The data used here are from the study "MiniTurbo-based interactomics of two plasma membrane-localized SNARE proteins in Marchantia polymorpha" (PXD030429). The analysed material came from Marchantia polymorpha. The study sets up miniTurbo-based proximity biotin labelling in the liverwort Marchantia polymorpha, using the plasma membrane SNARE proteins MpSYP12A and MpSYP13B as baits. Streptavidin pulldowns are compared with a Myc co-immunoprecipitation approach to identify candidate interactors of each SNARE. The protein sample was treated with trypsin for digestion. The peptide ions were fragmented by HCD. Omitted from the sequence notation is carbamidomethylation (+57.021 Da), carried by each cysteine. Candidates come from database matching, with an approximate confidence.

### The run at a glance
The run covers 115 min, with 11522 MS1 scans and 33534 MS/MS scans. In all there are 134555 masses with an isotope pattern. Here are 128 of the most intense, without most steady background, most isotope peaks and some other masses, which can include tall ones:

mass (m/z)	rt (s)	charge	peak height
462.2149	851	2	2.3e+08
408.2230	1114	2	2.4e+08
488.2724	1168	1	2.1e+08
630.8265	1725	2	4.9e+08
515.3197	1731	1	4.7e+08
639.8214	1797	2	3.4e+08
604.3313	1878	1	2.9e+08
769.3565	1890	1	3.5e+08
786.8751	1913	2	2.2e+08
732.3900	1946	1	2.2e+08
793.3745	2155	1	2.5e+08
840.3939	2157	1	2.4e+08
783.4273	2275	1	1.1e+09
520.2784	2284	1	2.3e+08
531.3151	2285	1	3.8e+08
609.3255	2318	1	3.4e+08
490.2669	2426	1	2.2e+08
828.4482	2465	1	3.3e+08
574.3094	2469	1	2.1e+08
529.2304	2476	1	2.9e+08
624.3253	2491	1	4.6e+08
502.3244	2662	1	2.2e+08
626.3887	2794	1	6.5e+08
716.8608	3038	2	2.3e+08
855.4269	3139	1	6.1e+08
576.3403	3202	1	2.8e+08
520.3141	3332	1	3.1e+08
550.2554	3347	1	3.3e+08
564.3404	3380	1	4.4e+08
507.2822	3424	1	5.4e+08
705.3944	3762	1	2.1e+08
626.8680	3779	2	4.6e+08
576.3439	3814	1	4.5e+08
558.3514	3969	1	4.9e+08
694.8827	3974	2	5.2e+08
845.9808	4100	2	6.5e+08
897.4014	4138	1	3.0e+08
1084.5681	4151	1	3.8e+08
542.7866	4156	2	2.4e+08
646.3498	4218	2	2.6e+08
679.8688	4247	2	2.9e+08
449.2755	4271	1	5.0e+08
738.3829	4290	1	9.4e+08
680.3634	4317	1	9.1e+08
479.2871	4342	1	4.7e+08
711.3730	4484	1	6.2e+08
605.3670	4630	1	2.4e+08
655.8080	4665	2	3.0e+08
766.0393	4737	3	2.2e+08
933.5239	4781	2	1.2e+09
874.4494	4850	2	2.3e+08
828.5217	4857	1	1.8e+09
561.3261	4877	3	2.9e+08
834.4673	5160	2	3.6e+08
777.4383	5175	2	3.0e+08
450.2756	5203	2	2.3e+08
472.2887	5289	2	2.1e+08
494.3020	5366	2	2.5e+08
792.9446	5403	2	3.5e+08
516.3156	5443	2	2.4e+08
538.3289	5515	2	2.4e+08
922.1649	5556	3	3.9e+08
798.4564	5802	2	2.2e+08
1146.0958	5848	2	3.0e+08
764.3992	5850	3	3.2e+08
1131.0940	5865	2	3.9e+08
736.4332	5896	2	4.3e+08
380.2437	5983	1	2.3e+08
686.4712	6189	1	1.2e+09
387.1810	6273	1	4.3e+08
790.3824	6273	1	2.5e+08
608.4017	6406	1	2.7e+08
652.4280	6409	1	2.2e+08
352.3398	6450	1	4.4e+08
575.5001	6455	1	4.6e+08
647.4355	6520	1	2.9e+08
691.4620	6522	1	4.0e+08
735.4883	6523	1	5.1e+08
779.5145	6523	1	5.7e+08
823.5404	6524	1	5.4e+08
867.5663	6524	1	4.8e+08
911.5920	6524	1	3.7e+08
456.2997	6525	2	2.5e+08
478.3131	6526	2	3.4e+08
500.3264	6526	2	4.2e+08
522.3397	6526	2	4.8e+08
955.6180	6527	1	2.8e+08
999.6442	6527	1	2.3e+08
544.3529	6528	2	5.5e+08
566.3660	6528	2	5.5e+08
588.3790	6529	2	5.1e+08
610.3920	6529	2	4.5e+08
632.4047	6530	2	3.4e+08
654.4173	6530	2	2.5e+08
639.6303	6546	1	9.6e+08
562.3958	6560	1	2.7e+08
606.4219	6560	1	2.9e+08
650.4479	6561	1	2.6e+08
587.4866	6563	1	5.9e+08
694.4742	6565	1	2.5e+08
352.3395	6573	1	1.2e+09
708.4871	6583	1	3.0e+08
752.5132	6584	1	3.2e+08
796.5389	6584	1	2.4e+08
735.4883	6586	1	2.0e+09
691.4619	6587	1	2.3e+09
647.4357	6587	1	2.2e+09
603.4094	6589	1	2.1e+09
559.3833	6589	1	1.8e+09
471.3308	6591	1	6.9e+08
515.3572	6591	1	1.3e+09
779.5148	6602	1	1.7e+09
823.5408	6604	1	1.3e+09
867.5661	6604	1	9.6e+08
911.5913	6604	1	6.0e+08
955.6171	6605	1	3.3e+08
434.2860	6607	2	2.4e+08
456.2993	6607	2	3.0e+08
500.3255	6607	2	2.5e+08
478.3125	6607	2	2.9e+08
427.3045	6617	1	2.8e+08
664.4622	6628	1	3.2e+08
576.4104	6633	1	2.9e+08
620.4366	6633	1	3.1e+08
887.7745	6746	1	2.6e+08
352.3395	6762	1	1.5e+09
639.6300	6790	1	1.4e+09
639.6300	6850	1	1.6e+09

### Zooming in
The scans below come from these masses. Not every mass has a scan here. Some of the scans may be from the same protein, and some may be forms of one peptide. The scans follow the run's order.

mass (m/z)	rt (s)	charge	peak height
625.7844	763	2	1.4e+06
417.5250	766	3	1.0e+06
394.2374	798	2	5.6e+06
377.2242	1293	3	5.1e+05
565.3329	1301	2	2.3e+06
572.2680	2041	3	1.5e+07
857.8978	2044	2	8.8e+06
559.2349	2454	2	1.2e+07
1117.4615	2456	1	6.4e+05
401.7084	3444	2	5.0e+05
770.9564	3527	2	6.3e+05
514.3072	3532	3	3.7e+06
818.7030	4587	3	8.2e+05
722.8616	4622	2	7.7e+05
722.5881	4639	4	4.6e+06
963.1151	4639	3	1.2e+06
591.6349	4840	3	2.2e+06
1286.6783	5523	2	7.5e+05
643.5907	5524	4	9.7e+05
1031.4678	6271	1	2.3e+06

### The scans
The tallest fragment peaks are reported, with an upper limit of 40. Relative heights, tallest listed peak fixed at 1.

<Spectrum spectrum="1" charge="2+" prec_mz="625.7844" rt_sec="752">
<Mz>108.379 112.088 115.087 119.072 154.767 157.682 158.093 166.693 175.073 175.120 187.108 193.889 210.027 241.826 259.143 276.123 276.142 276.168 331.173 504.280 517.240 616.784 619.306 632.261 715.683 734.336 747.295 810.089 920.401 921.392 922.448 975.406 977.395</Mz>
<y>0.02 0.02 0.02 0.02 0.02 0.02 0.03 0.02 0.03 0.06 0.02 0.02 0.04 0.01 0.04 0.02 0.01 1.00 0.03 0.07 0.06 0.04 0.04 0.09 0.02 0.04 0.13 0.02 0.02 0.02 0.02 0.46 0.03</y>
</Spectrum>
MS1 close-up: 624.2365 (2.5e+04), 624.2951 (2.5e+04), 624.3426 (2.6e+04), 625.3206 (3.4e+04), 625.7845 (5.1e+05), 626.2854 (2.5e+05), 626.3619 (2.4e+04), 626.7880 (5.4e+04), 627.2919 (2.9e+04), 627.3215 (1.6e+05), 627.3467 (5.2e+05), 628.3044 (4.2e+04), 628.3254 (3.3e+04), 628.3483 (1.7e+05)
Assignment: SSRADDDLDTR
Match confidence: firm
Annotation: {"175.12": "y1", "276.17": "y2", "504.28": "y4", "619.31": "y5", "734.34": "y6", "920.40": "y8", "175.07": "b2", "331.17": "b3", "517.24": "b5", "632.26": "b6", "747.30": "b7", "975.41": "b9", "158.09": "y1-NH3", "259.14": "y2-NH3", "616.78": "prec-H2O++", "112.09": "Imm-R-NH3"}

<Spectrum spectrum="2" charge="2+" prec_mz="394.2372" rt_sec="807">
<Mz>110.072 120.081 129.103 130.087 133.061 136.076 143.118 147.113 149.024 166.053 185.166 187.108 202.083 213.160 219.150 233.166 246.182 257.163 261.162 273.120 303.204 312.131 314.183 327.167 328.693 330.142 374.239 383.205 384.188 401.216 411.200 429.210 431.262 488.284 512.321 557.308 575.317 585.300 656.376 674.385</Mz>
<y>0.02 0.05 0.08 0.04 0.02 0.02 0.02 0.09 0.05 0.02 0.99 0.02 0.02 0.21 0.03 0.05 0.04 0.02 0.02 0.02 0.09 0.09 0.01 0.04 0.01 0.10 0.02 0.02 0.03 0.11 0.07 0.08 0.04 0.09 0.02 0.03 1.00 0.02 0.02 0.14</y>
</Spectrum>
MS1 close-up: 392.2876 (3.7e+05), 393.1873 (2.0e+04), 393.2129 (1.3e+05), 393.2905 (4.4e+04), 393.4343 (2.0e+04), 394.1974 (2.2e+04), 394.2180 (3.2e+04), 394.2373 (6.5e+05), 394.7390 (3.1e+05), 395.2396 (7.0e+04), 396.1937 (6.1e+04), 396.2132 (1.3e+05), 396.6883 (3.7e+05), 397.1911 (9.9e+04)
Assignment: LVSGGAGVK
Match confidence: firm
Annotation: {"147.11": "y1", "246.18": "y2", "303.20": "y3", "374.24": "y4", "431.26": "y5", "488.28": "y6", "575.32": "y7", "674.39": "y8", "213.16": "b2", "129.10": "y1-H2O", "130.09": "y1-NH3", "557.31": "y7-H2O", "656.38": "y8-H2O", "328.69": "y8-H2O++", "185.17": "a2", "187.11": "int(VS)", "202.08": "int(SGG)", "273.12": "int(SGGA)"}

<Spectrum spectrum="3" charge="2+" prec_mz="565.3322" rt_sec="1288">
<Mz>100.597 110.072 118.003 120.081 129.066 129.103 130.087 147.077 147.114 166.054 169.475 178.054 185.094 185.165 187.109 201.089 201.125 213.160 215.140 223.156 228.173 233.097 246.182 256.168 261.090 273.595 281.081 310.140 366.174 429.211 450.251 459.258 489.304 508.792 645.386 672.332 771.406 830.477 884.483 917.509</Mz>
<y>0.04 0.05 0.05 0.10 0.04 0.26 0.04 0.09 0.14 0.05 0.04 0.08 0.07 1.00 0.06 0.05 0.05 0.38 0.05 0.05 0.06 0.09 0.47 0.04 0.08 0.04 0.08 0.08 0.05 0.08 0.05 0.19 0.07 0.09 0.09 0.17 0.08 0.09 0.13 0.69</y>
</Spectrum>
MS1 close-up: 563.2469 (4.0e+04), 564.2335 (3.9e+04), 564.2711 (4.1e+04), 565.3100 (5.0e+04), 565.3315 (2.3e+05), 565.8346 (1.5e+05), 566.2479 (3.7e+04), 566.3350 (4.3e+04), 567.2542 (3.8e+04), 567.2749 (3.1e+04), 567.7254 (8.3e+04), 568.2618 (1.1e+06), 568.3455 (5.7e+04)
Compared with scan 2, the neutral mass is about 342.19 Da heavier. Recurring here: scan 2's b2, y1 and y2. Shifted by that mass: scan 2's y6 to 830.48 (y9 here), y7 to 917.51 (y10 here).
Assignment: LVSGGAGVKDVK
Match confidence: firm
Annotation: {"147.11": "y1", "246.18": "y2", "489.30": "y4", "830.48": "y9", "917.51": "y10", "459.26": "y10++", "508.79": "y11++", "213.16": "b2", "884.48": "b10", "129.10": "y1-H2O", "130.09": "y1-NH3", "228.17": "y2-H2O", "450.25": "y10-H2O++", "185.17": "a2", "129.07": "int(GA)", "187.11": "int(VS)"}

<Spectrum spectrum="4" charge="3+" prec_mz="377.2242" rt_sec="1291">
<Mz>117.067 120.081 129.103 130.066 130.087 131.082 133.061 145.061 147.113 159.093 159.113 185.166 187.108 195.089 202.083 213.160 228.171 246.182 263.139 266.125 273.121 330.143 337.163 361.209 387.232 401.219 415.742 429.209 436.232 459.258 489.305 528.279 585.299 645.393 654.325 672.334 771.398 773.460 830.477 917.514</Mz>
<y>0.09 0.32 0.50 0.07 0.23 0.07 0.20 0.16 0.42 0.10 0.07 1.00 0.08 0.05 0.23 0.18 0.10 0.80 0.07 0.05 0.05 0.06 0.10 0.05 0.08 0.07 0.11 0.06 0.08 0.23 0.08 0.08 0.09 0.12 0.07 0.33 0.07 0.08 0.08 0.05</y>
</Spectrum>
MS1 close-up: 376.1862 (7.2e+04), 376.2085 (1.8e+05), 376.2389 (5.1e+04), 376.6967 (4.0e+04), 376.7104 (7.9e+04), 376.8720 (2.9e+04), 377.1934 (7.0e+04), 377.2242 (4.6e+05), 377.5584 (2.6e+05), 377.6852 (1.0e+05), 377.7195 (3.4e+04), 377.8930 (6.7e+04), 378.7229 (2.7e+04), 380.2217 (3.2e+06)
Same neutral mass as scan 3, in a different charge state and at about the same time. The peaks in common include scan 3's b2, y1, y2, y4, y9, y10 and y10++.
Assignment: LVSGGAGVKDVK
Match confidence: firm
Annotation: {"147.11": "y1", "246.18": "y2", "361.21": "y3", "489.31": "y4", "645.39": "y6", "773.46": "y8", "387.23": "y8++", "830.48": "y9", "415.74": "y9++", "917.51": "y10", "459.26": "y10++", "213.16": "b2", "129.10": "y1-H2O", "130.09": "y1-NH3", "228.17": "y2-H2O", "185.17": "a2", "117.07": "int(SG-CO)", "145.06": "int(SG)", "159.11": "int(VS-CO)", "187.11": "int(VS)", "202.08": "int(SGG)", "273.12": "int(SGGA)"}

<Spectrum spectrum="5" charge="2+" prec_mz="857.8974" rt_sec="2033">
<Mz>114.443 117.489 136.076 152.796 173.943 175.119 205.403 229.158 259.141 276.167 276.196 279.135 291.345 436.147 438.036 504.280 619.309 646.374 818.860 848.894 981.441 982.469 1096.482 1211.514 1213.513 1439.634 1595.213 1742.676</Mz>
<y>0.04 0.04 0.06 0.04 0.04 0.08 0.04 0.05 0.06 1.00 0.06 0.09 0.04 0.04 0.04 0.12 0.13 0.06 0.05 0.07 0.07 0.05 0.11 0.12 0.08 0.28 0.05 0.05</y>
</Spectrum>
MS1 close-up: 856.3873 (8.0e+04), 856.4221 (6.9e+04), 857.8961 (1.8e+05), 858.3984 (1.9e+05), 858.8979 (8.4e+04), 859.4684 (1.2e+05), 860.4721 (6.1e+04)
Against scan 1, this peptide measures about 464.23 Da heavier. Recurring here: scan 1's y1, y2, y4 and y5. Shifted by that mass: that scan's b6 to 1096.48 (b10 here), b7 to 1211.51 (b11 here), b9 to 1439.63 (b13 here).
Assignment: VTYTSSRADDDLDTR
Match confidence: good
Annotation: {"175.12": "y1", "276.17": "y2", "504.28": "y4", "619.31": "y5", "1096.48": "b10", "1211.51": "b11", "1439.63": "b13", "259.14": "y2-NH3", "848.89": "prec-H2O++", "136.08": "Imm-Y"}

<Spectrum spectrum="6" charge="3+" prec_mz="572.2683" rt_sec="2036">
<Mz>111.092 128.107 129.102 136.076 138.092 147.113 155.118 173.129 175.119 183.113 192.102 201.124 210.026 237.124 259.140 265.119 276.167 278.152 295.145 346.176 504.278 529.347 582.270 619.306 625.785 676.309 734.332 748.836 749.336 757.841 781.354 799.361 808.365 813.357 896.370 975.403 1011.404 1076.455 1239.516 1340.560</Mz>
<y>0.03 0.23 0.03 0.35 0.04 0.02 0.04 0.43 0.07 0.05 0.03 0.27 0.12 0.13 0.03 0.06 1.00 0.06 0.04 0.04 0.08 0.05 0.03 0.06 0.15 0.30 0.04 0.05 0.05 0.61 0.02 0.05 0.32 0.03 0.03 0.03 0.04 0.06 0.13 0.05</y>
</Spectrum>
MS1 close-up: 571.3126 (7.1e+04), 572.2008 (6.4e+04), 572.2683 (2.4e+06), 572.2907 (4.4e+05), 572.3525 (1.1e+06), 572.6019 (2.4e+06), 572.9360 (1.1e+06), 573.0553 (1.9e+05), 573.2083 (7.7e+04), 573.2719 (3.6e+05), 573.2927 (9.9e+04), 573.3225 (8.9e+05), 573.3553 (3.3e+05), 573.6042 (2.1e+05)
The same neutral mass as scan 5, in a different charge state and at about the same time. Recurring here: scan 5's y1, y2, y4 and y5.
Assignment: VTYTSSRADDDLDTR
Match confidence: firm
Annotation: {"175.12": "y1", "276.17": "y2", "504.28": "y4", "619.31": "y5", "734.33": "y6", "582.27": "y10++", "625.79": "y11++", "676.31": "y12++", "757.84": "y13++", "808.37": "y14++", "201.12": "b2", "259.14": "y2-NH3", "748.84": "y13-H2O++", "799.36": "y14-H2O++", "183.11": "b2-H2O", "346.18": "b3-H2O", "173.13": "a2", "237.12": "int(TY-CO)", "265.12": "int(TY)", "136.08": "Imm-Y", "749.34": "y13-H2O++ isotope"}

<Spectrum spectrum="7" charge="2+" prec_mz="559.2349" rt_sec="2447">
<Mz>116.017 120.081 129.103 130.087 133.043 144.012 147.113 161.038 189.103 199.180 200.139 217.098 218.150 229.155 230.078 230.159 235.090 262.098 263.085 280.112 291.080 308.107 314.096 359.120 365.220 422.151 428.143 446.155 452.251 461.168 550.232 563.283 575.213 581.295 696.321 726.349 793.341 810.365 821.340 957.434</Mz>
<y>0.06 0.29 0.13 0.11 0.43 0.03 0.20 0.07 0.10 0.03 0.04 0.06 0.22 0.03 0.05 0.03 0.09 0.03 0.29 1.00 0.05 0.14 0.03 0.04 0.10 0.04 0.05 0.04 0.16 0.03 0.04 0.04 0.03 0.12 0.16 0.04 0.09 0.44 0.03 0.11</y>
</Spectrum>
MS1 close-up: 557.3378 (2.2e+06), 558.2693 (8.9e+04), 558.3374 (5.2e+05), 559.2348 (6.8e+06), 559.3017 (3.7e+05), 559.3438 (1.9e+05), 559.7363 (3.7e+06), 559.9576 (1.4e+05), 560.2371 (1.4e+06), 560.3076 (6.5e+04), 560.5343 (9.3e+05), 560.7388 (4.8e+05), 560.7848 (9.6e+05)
Assignment: CFNDESFAK
Match confidence: firm
Annotation: {"147.11": "y1", "218.15": "y2", "365.22": "y3", "452.25": "y4", "581.30": "y5", "696.32": "y6", "810.37": "y7", "957.43": "y8", "308.11": "b2", "422.15": "b3", "129.10": "y1-H2O", "130.09": "y1-NH3", "200.14": "y2-H2O", "563.28": "y5-H2O", "793.34": "y7-NH3", "133.04": "a1", "280.11": "a2", "550.23": "prec-H2O++", "230.08": "int(ND)", "359.12": "int(NDE)", "446.16": "int(NDES)", "120.08": "Imm-F"}

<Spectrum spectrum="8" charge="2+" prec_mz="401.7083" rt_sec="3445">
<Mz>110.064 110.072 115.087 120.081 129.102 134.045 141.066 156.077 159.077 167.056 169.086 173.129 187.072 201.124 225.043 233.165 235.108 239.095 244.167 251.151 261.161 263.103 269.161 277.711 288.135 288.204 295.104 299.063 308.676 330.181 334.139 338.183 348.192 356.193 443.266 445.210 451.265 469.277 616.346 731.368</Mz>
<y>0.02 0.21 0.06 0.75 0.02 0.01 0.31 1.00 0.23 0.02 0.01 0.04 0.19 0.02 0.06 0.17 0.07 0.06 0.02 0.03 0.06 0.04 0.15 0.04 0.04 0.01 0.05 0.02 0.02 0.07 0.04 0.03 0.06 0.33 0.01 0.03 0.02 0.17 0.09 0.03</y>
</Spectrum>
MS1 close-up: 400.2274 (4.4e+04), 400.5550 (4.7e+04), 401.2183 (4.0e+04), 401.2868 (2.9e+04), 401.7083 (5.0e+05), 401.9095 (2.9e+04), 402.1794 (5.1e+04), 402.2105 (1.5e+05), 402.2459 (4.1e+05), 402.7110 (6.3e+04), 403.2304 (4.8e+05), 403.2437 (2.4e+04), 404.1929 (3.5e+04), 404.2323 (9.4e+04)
Assignment: ADFISLH
Match confidence: firm
Annotation: {"156.08": "y1", "269.16": "y2", "356.19": "y3", "469.28": "y4", "616.35": "y5", "308.68": "y5++", "731.37": "y6", "187.07": "b2", "334.14": "b3", "251.15": "y2-H2O", "338.18": "y3-H2O", "451.27": "y4-H2O", "159.08": "a2", "173.13": "int(IS-CO)", "201.12": "int(IS)", "233.17": "int(FI-CO)", "235.11": "int(DF-CO)", "261.16": "int(FI)", "263.10": "int(DF)", "330.18": "int(FIS-H2O)", "348.19": "int(FIS)", "110.07": "Imm-H", "120.08": "Imm-F"}

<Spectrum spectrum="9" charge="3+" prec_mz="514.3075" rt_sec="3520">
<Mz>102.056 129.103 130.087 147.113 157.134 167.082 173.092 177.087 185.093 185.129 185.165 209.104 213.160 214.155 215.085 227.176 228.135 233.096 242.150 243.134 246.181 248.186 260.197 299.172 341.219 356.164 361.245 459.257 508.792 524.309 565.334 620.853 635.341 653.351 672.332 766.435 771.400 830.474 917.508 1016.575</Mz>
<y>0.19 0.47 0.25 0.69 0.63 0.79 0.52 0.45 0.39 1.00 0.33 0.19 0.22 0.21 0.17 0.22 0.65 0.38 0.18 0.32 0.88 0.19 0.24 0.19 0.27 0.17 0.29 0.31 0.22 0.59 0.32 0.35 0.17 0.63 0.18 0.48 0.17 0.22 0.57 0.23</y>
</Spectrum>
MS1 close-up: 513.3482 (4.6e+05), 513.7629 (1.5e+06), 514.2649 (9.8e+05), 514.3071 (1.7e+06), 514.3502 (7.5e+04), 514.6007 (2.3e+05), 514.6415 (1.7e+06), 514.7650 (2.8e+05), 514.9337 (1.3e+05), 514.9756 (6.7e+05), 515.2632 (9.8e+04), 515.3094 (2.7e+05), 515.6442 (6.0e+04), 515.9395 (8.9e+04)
Compared with scan 4, the neutral mass is about 411.25 Da heavier. Shared peaks include scan 4's y1, y2, y9, y10 and y10++.
Assignment: LAVQLVSGGAGVKDVK
Match confidence: good
Annotation: {"147.11": "y1", "246.18": "y2", "830.47": "y9", "917.51": "y10", "459.26": "y10++", "1016.58": "y11", "508.79": "y11++", "565.33": "y12++", "185.13": "b2", "129.10": "y1-H2O", "130.09": "y1-NH3", "620.85": "y13-NH3++", "157.13": "a2", "228.14": "int(AGV)", "299.17": "int(AVQ)", "341.22": "int(VQL)"}
Likely co-fragmented peptide: EMLEYTLK/2 at m/z 513.76, with y2 260.20, y3 361.25, y4 524.31, y5 653.35, y6 766.44

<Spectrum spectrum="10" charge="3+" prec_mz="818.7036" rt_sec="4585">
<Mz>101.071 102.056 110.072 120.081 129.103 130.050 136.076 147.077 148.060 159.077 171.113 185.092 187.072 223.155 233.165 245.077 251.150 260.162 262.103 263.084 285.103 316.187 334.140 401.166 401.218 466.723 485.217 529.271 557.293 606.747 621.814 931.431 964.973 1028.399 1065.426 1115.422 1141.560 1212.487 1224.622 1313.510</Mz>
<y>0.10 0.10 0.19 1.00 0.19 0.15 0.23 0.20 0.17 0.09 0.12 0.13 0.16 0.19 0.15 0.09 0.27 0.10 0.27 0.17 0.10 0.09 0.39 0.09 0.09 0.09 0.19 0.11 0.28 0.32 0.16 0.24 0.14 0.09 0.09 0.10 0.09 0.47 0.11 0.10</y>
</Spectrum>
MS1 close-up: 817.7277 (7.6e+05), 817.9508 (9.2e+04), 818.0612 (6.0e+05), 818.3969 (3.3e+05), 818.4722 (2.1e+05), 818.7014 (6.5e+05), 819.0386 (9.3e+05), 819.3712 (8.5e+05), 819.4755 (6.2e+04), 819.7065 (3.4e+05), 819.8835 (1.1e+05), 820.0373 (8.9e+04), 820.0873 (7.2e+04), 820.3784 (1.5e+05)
Assignment: ADFISLHM(ox)PLTPSTDKCFNDE
Match confidence: good
Annotation: {"148.06": "y1", "263.08": "y2", "1028.40": "y8", "1115.42": "y9", "1212.49": "y10", "606.75": "y10++", "187.07": "b2", "334.14": "b3", "931.43": "b8", "1141.56": "b10", "621.81": "b11++", "130.05": "y1-H2O", "245.08": "y2-H2O", "1224.62": "b11-H2O", "159.08": "a2", "185.09": "int(PS)", "223.16": "int(LH-CO)", "251.15": "int(LH)", "285.10": "int(HM(ox))", "401.17": "int(PSTD)", "485.22": "int(SLHM(ox))", "102.06": "Imm-E", "110.07": "Imm-H", "120.08": "Imm-F"}

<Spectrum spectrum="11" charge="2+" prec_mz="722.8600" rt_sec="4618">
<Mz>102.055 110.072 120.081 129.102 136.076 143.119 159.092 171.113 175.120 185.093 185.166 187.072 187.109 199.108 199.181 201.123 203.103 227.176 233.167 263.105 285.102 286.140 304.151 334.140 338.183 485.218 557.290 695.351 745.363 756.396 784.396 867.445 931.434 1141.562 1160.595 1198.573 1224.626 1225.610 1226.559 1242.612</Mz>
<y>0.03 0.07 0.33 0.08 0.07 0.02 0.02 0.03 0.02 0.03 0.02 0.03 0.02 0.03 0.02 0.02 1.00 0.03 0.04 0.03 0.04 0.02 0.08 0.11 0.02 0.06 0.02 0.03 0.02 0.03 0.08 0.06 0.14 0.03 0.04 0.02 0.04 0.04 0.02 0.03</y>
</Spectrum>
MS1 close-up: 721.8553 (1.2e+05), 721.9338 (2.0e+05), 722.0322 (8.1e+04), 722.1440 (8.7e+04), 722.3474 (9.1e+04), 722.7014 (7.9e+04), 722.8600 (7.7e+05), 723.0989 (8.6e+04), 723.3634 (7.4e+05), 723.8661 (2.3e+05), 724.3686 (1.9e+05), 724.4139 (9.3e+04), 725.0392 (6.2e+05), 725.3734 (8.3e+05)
Relative to scan 10, this peptide measures about 1009.38 Da lighter. Recurring here: that scan's b2, b3, b8 and b10. Shifted by that mass: that scan's y10 to 203.10 (y2 here).
Assignment: ADFISLHM(ox)PLTPS
Match confidence: firm
Annotation: {"203.10": "y2", "304.15": "y3", "187.07": "b2", "334.14": "b3", "784.40": "b7", "931.43": "b8", "1141.56": "b10", "1242.61": "b11", "185.09": "y2-H2O", "286.14": "y3-H2O", "1224.63": "b11-H2O", "171.11": "int(TP-CO)", "199.11": "int(TP)", "201.12": "int(IS)", "263.11": "int(DF)", "285.10": "int(HM(ox))", "338.18": "int(SLH)", "485.22": "int(SLHM(ox))", "110.07": "Imm-H", "120.08": "Imm-F"}

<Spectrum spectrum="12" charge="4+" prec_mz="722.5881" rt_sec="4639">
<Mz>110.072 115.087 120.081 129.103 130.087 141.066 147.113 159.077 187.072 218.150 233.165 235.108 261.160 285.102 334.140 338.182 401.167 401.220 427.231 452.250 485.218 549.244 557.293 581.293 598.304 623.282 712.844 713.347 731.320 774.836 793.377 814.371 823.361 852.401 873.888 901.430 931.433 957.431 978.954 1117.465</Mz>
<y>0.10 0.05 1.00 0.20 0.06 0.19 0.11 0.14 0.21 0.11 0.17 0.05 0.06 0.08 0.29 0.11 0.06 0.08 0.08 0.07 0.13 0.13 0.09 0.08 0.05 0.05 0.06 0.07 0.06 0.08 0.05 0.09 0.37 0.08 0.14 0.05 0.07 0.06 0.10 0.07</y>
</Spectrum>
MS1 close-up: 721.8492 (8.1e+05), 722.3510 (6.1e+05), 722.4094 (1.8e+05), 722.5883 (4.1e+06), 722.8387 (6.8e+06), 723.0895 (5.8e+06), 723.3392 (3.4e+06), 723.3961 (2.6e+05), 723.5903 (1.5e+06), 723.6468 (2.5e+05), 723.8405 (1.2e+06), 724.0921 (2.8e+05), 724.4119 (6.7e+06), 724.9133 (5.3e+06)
Compared with scan 10, the neutral mass is about 433.23 Da heavier. The peaks in common include scan 10's b2, b3 and b8. Shifted by that mass, divided by the ion's charge: scan 10's y1 to 581.29 (y5 here), y10++ to 823.36 (y14++ here).
Assignment: ADFISLHM(ox)PLTPSTDKCFNDESFAK
Match confidence: firm
Annotation: {"147.11": "y1", "218.15": "y2", "452.25": "y4", "581.29": "y5", "957.43": "y8", "1117.47": "y9", "623.28": "y10++", "731.32": "y12++", "774.84": "y13++", "823.36": "y14++", "549.24": "y14+++", "873.89": "y15++", "978.95": "y17++", "814.37": "y21+++", "187.07": "b2", "334.14": "b3", "931.43": "b8", "129.10": "y1-H2O", "130.09": "y1-NH3", "159.08": "a2", "233.17": "int(FI-CO)", "235.11": "int(SF)", "261.16": "int(FI)", "285.10": "int(HM(ox))", "338.18": "int(SLH)", "401.17": "int(PSTD)", "485.22": "int(SLHM(ox))", "110.07": "Imm-H", "120.08": "Imm-F"}

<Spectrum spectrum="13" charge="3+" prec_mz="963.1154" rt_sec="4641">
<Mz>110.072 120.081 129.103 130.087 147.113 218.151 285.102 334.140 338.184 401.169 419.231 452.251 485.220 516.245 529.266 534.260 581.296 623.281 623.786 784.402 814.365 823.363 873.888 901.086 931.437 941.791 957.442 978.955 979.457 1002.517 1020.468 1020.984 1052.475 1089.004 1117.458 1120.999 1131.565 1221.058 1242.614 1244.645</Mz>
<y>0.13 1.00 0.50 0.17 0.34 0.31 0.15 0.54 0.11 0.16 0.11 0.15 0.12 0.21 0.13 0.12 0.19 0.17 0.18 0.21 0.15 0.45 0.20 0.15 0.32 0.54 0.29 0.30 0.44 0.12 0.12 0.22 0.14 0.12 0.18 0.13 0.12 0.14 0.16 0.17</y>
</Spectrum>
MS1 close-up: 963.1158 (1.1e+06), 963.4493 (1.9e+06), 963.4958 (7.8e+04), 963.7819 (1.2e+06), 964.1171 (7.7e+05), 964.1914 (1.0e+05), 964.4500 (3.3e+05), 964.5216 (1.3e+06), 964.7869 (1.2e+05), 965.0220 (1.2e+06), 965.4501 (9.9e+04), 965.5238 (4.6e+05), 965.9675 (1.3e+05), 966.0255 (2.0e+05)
The same neutral mass as scan 12, at another charge and at about the same time. The peaks in common include scan 12's y4, y5, y8, y9, y10++, y14++, y15++ and y17++.
Assignment: ADFISLHM(ox)PLTPSTDKCFNDESFAK
Match confidence: firm
Annotation: {"147.11": "y1", "218.15": "y2", "452.25": "y4", "581.30": "y5", "957.44": "y8", "1117.46": "y9", "623.28": "y10++", "823.36": "y14++", "873.89": "y15++", "978.96": "y17++", "1052.48": "y18++", "1121.00": "y19++", "1221.06": "y21++", "334.14": "b3", "534.26": "b5", "784.40": "b7", "931.44": "b8", "1242.61": "b11", "129.10": "y1-H2O", "130.09": "y1-NH3", "814.37": "y14-H2O++", "1020.47": "y18-CH4SO++", "1089.00": "y19-CH4SO++", "516.25": "b5-H2O", "285.10": "int(HM(ox))", "338.18": "int(SLH)", "401.17": "int(PSTD)", "485.22": "int(SLHM(ox))", "529.27": "int(PSTDK)", "110.07": "Imm-H", "120.08": "Imm-F", "623.79": "y10++ isotope", "979.46": "y17++ isotope"}

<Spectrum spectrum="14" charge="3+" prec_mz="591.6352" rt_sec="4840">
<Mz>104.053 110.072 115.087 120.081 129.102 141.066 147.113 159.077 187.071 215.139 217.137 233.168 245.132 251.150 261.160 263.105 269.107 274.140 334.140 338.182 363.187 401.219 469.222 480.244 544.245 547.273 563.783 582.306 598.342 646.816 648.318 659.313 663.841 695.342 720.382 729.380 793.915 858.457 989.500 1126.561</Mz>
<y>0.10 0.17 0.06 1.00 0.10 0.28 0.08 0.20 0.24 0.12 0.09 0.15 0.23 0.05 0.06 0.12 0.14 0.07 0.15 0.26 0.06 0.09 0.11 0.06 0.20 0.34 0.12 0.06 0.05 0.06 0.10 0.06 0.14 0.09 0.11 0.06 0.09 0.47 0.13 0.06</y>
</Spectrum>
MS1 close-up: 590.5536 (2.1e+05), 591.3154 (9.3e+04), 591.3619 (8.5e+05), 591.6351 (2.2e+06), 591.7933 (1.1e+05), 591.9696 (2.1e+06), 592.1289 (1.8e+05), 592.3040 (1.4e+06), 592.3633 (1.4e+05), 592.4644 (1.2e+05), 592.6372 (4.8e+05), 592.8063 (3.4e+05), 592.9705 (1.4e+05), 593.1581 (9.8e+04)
Compared with scan 8, this peptide measures about 970.48 Da heavier. Recurring here: scan 8's b2 and b3. Moved by the same mass, divided by the ion's charge: that scan's y1 to 1126.56 (y10 here), y5++ to 793.92 (y14++ here).
Assignment: ADFISLHMPLTPSTDK
Match confidence: firm
Annotation: {"147.11": "y1", "363.19": "y3", "547.27": "y5", "274.14": "y5++", "648.32": "y6", "858.46": "y8", "989.50": "y9", "1126.56": "y10", "563.78": "y10++", "663.84": "y12++", "720.38": "y13++", "793.92": "y14++", "187.07": "b2", "334.14": "b3", "129.10": "y1-H2O", "159.08": "a2", "215.14": "int(LT)", "251.15": "int(LH)", "261.16": "int(FI)", "263.11": "int(DF)", "269.11": "int(HM)", "338.18": "int(SLH)", "469.22": "int(SLHM)", "104.05": "Imm-M", "110.07": "Imm-H", "120.08": "Imm-F"}

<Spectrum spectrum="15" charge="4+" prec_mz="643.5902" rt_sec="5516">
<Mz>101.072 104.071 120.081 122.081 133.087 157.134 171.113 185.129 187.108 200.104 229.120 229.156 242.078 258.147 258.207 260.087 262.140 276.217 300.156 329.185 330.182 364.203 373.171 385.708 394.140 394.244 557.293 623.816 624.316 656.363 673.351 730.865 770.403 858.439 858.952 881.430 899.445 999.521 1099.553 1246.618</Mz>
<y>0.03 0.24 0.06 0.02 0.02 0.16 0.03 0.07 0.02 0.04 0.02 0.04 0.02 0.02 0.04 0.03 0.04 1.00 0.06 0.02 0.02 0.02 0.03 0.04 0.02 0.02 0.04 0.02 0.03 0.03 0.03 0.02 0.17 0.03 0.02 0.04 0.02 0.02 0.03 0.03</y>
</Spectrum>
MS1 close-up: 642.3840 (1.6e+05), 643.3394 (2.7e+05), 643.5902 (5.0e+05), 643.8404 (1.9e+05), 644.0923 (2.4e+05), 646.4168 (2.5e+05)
Assignment: ALDSGIVAQAALDVFTVEPPAKDDK isolated at M+1
Match confidence: firm
Annotation: {"262.14": "y2", "673.35": "y6", "770.40": "y7", "385.71": "y7++", "899.45": "y8", "1099.55": "y10", "1246.62": "y11", "623.82": "y11++", "730.87": "y13++", "858.44": "y16++", "185.13": "b2", "300.16": "b3", "557.29": "b6", "656.36": "b7", "881.43": "y8-H2O", "157.13": "a2", "242.08": "int(DSG-H2O)", "258.15": "int(SGI)", "260.09": "int(DSG)", "373.17": "int(LDSG)", "394.24": "int(PPAK)", "101.07": "Imm-Q", "120.08": "Imm-F", "624.32": "y11++ isotope"}

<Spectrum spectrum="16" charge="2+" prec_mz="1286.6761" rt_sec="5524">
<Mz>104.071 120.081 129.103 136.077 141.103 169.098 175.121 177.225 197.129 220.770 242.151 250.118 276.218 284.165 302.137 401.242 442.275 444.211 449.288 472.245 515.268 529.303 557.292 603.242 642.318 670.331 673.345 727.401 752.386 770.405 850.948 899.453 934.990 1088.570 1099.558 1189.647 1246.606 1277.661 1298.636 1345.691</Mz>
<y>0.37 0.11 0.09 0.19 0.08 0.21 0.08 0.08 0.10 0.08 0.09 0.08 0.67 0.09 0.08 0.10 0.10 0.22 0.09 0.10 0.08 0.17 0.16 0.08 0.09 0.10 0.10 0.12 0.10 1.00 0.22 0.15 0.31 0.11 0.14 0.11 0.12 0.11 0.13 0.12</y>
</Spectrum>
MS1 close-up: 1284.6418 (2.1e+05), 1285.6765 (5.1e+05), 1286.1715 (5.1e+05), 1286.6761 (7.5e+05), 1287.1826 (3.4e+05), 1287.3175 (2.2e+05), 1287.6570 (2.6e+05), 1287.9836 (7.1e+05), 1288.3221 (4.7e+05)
Assignment: ALDSGIVAQAALDVFTVEPPAKDDK isolated at M+2
Match confidence: good
Annotation: {"673.35": "y6", "770.41": "y7", "899.45": "y8", "1099.56": "y10", "1345.69": "y12", "444.21": "b5", "557.29": "b6", "727.40": "b8", "129.10": "y1-H2O", "752.39": "y7-H2O", "1088.57": "b22-H2O++", "120.08": "Imm-F"}

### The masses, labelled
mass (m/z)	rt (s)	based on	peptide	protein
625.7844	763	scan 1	SSRADDDLDTR	D-3-phosphoglycerate dehydrogenase (A0A2R6X868)
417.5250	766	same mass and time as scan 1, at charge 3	SSRADDDLDTR	D-3-phosphoglycerate dehydrogenase (A0A2R6X868)
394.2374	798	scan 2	LVSGGAGVK	D-3-phosphoglycerate dehydrogenase (A0A2R6X868)
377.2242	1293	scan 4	LVSGGAGVKDVK	D-3-phosphoglycerate dehydrogenase (A0A2R6X868)
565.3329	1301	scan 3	LVSGGAGVKDVK	D-3-phosphoglycerate dehydrogenase (A0A2R6X868)
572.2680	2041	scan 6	VTYTSSRADDDLDTR	D-3-phosphoglycerate dehydrogenase (A0A2R6X868)
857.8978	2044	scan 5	VTYTSSRADDDLDTR	D-3-phosphoglycerate dehydrogenase (A0A2R6X868)
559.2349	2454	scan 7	CFNDESFAK	D-3-phosphoglycerate dehydrogenase (A0A2R6X868)
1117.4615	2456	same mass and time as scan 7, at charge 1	CFNDESFAK	D-3-phosphoglycerate dehydrogenase (A0A2R6X868)
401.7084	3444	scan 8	ADFISLH	D-3-phosphoglycerate dehydrogenase (A0A2R6X868)
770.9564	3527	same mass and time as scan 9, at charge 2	LAVQLVSGGAGVKDVK	D-3-phosphoglycerate dehydrogenase (A0A2R6X868)
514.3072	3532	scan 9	LAVQLVSGGAGVKDVK	D-3-phosphoglycerate dehydrogenase (A0A2R6X868)
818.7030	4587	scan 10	ADFISLHM(ox)PLTPSTDKCFNDE	D-3-phosphoglycerate dehydrogenase (A0A2R6X868)
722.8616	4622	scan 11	ADFISLHM(ox)PLTPS	D-3-phosphoglycerate dehydrogenase (A0A2R6X868)
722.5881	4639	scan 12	ADFISLHM(ox)PLTPSTDKCFNDESFAK	D-3-phosphoglycerate dehydrogenase (A0A2R6X868)
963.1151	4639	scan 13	ADFISLHM(ox)PLTPSTDKCFNDESFAK	D-3-phosphoglycerate dehydrogenase (A0A2R6X868)
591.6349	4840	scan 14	ADFISLHMPLTPSTDK	D-3-phosphoglycerate dehydrogenase (A0A2R6X868)
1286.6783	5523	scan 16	ALDSGIVAQAALDVFTVEPPAKDDK isolated at M+2	D-3-phosphoglycerate dehydrogenase (A0A2R6X868)
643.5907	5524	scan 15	ALDSGIVAQAALDVFTVEPPAKDDK isolated at M+1	D-3-phosphoglycerate dehydrogenase (A0A2R6X868)
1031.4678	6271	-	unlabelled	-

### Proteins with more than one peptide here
- Scans 1, 2, 3, 4, 5, 6, 7, 8, 9, 10, 11, 12, 13, 14, 15 and 16: 12 peptides of D-3-phosphoglycerate dehydrogenase (MARPO_0030s0029, A0A2R6X868). These scans cover residues 283-307, 331-355 and 426-456 of its 630 residues.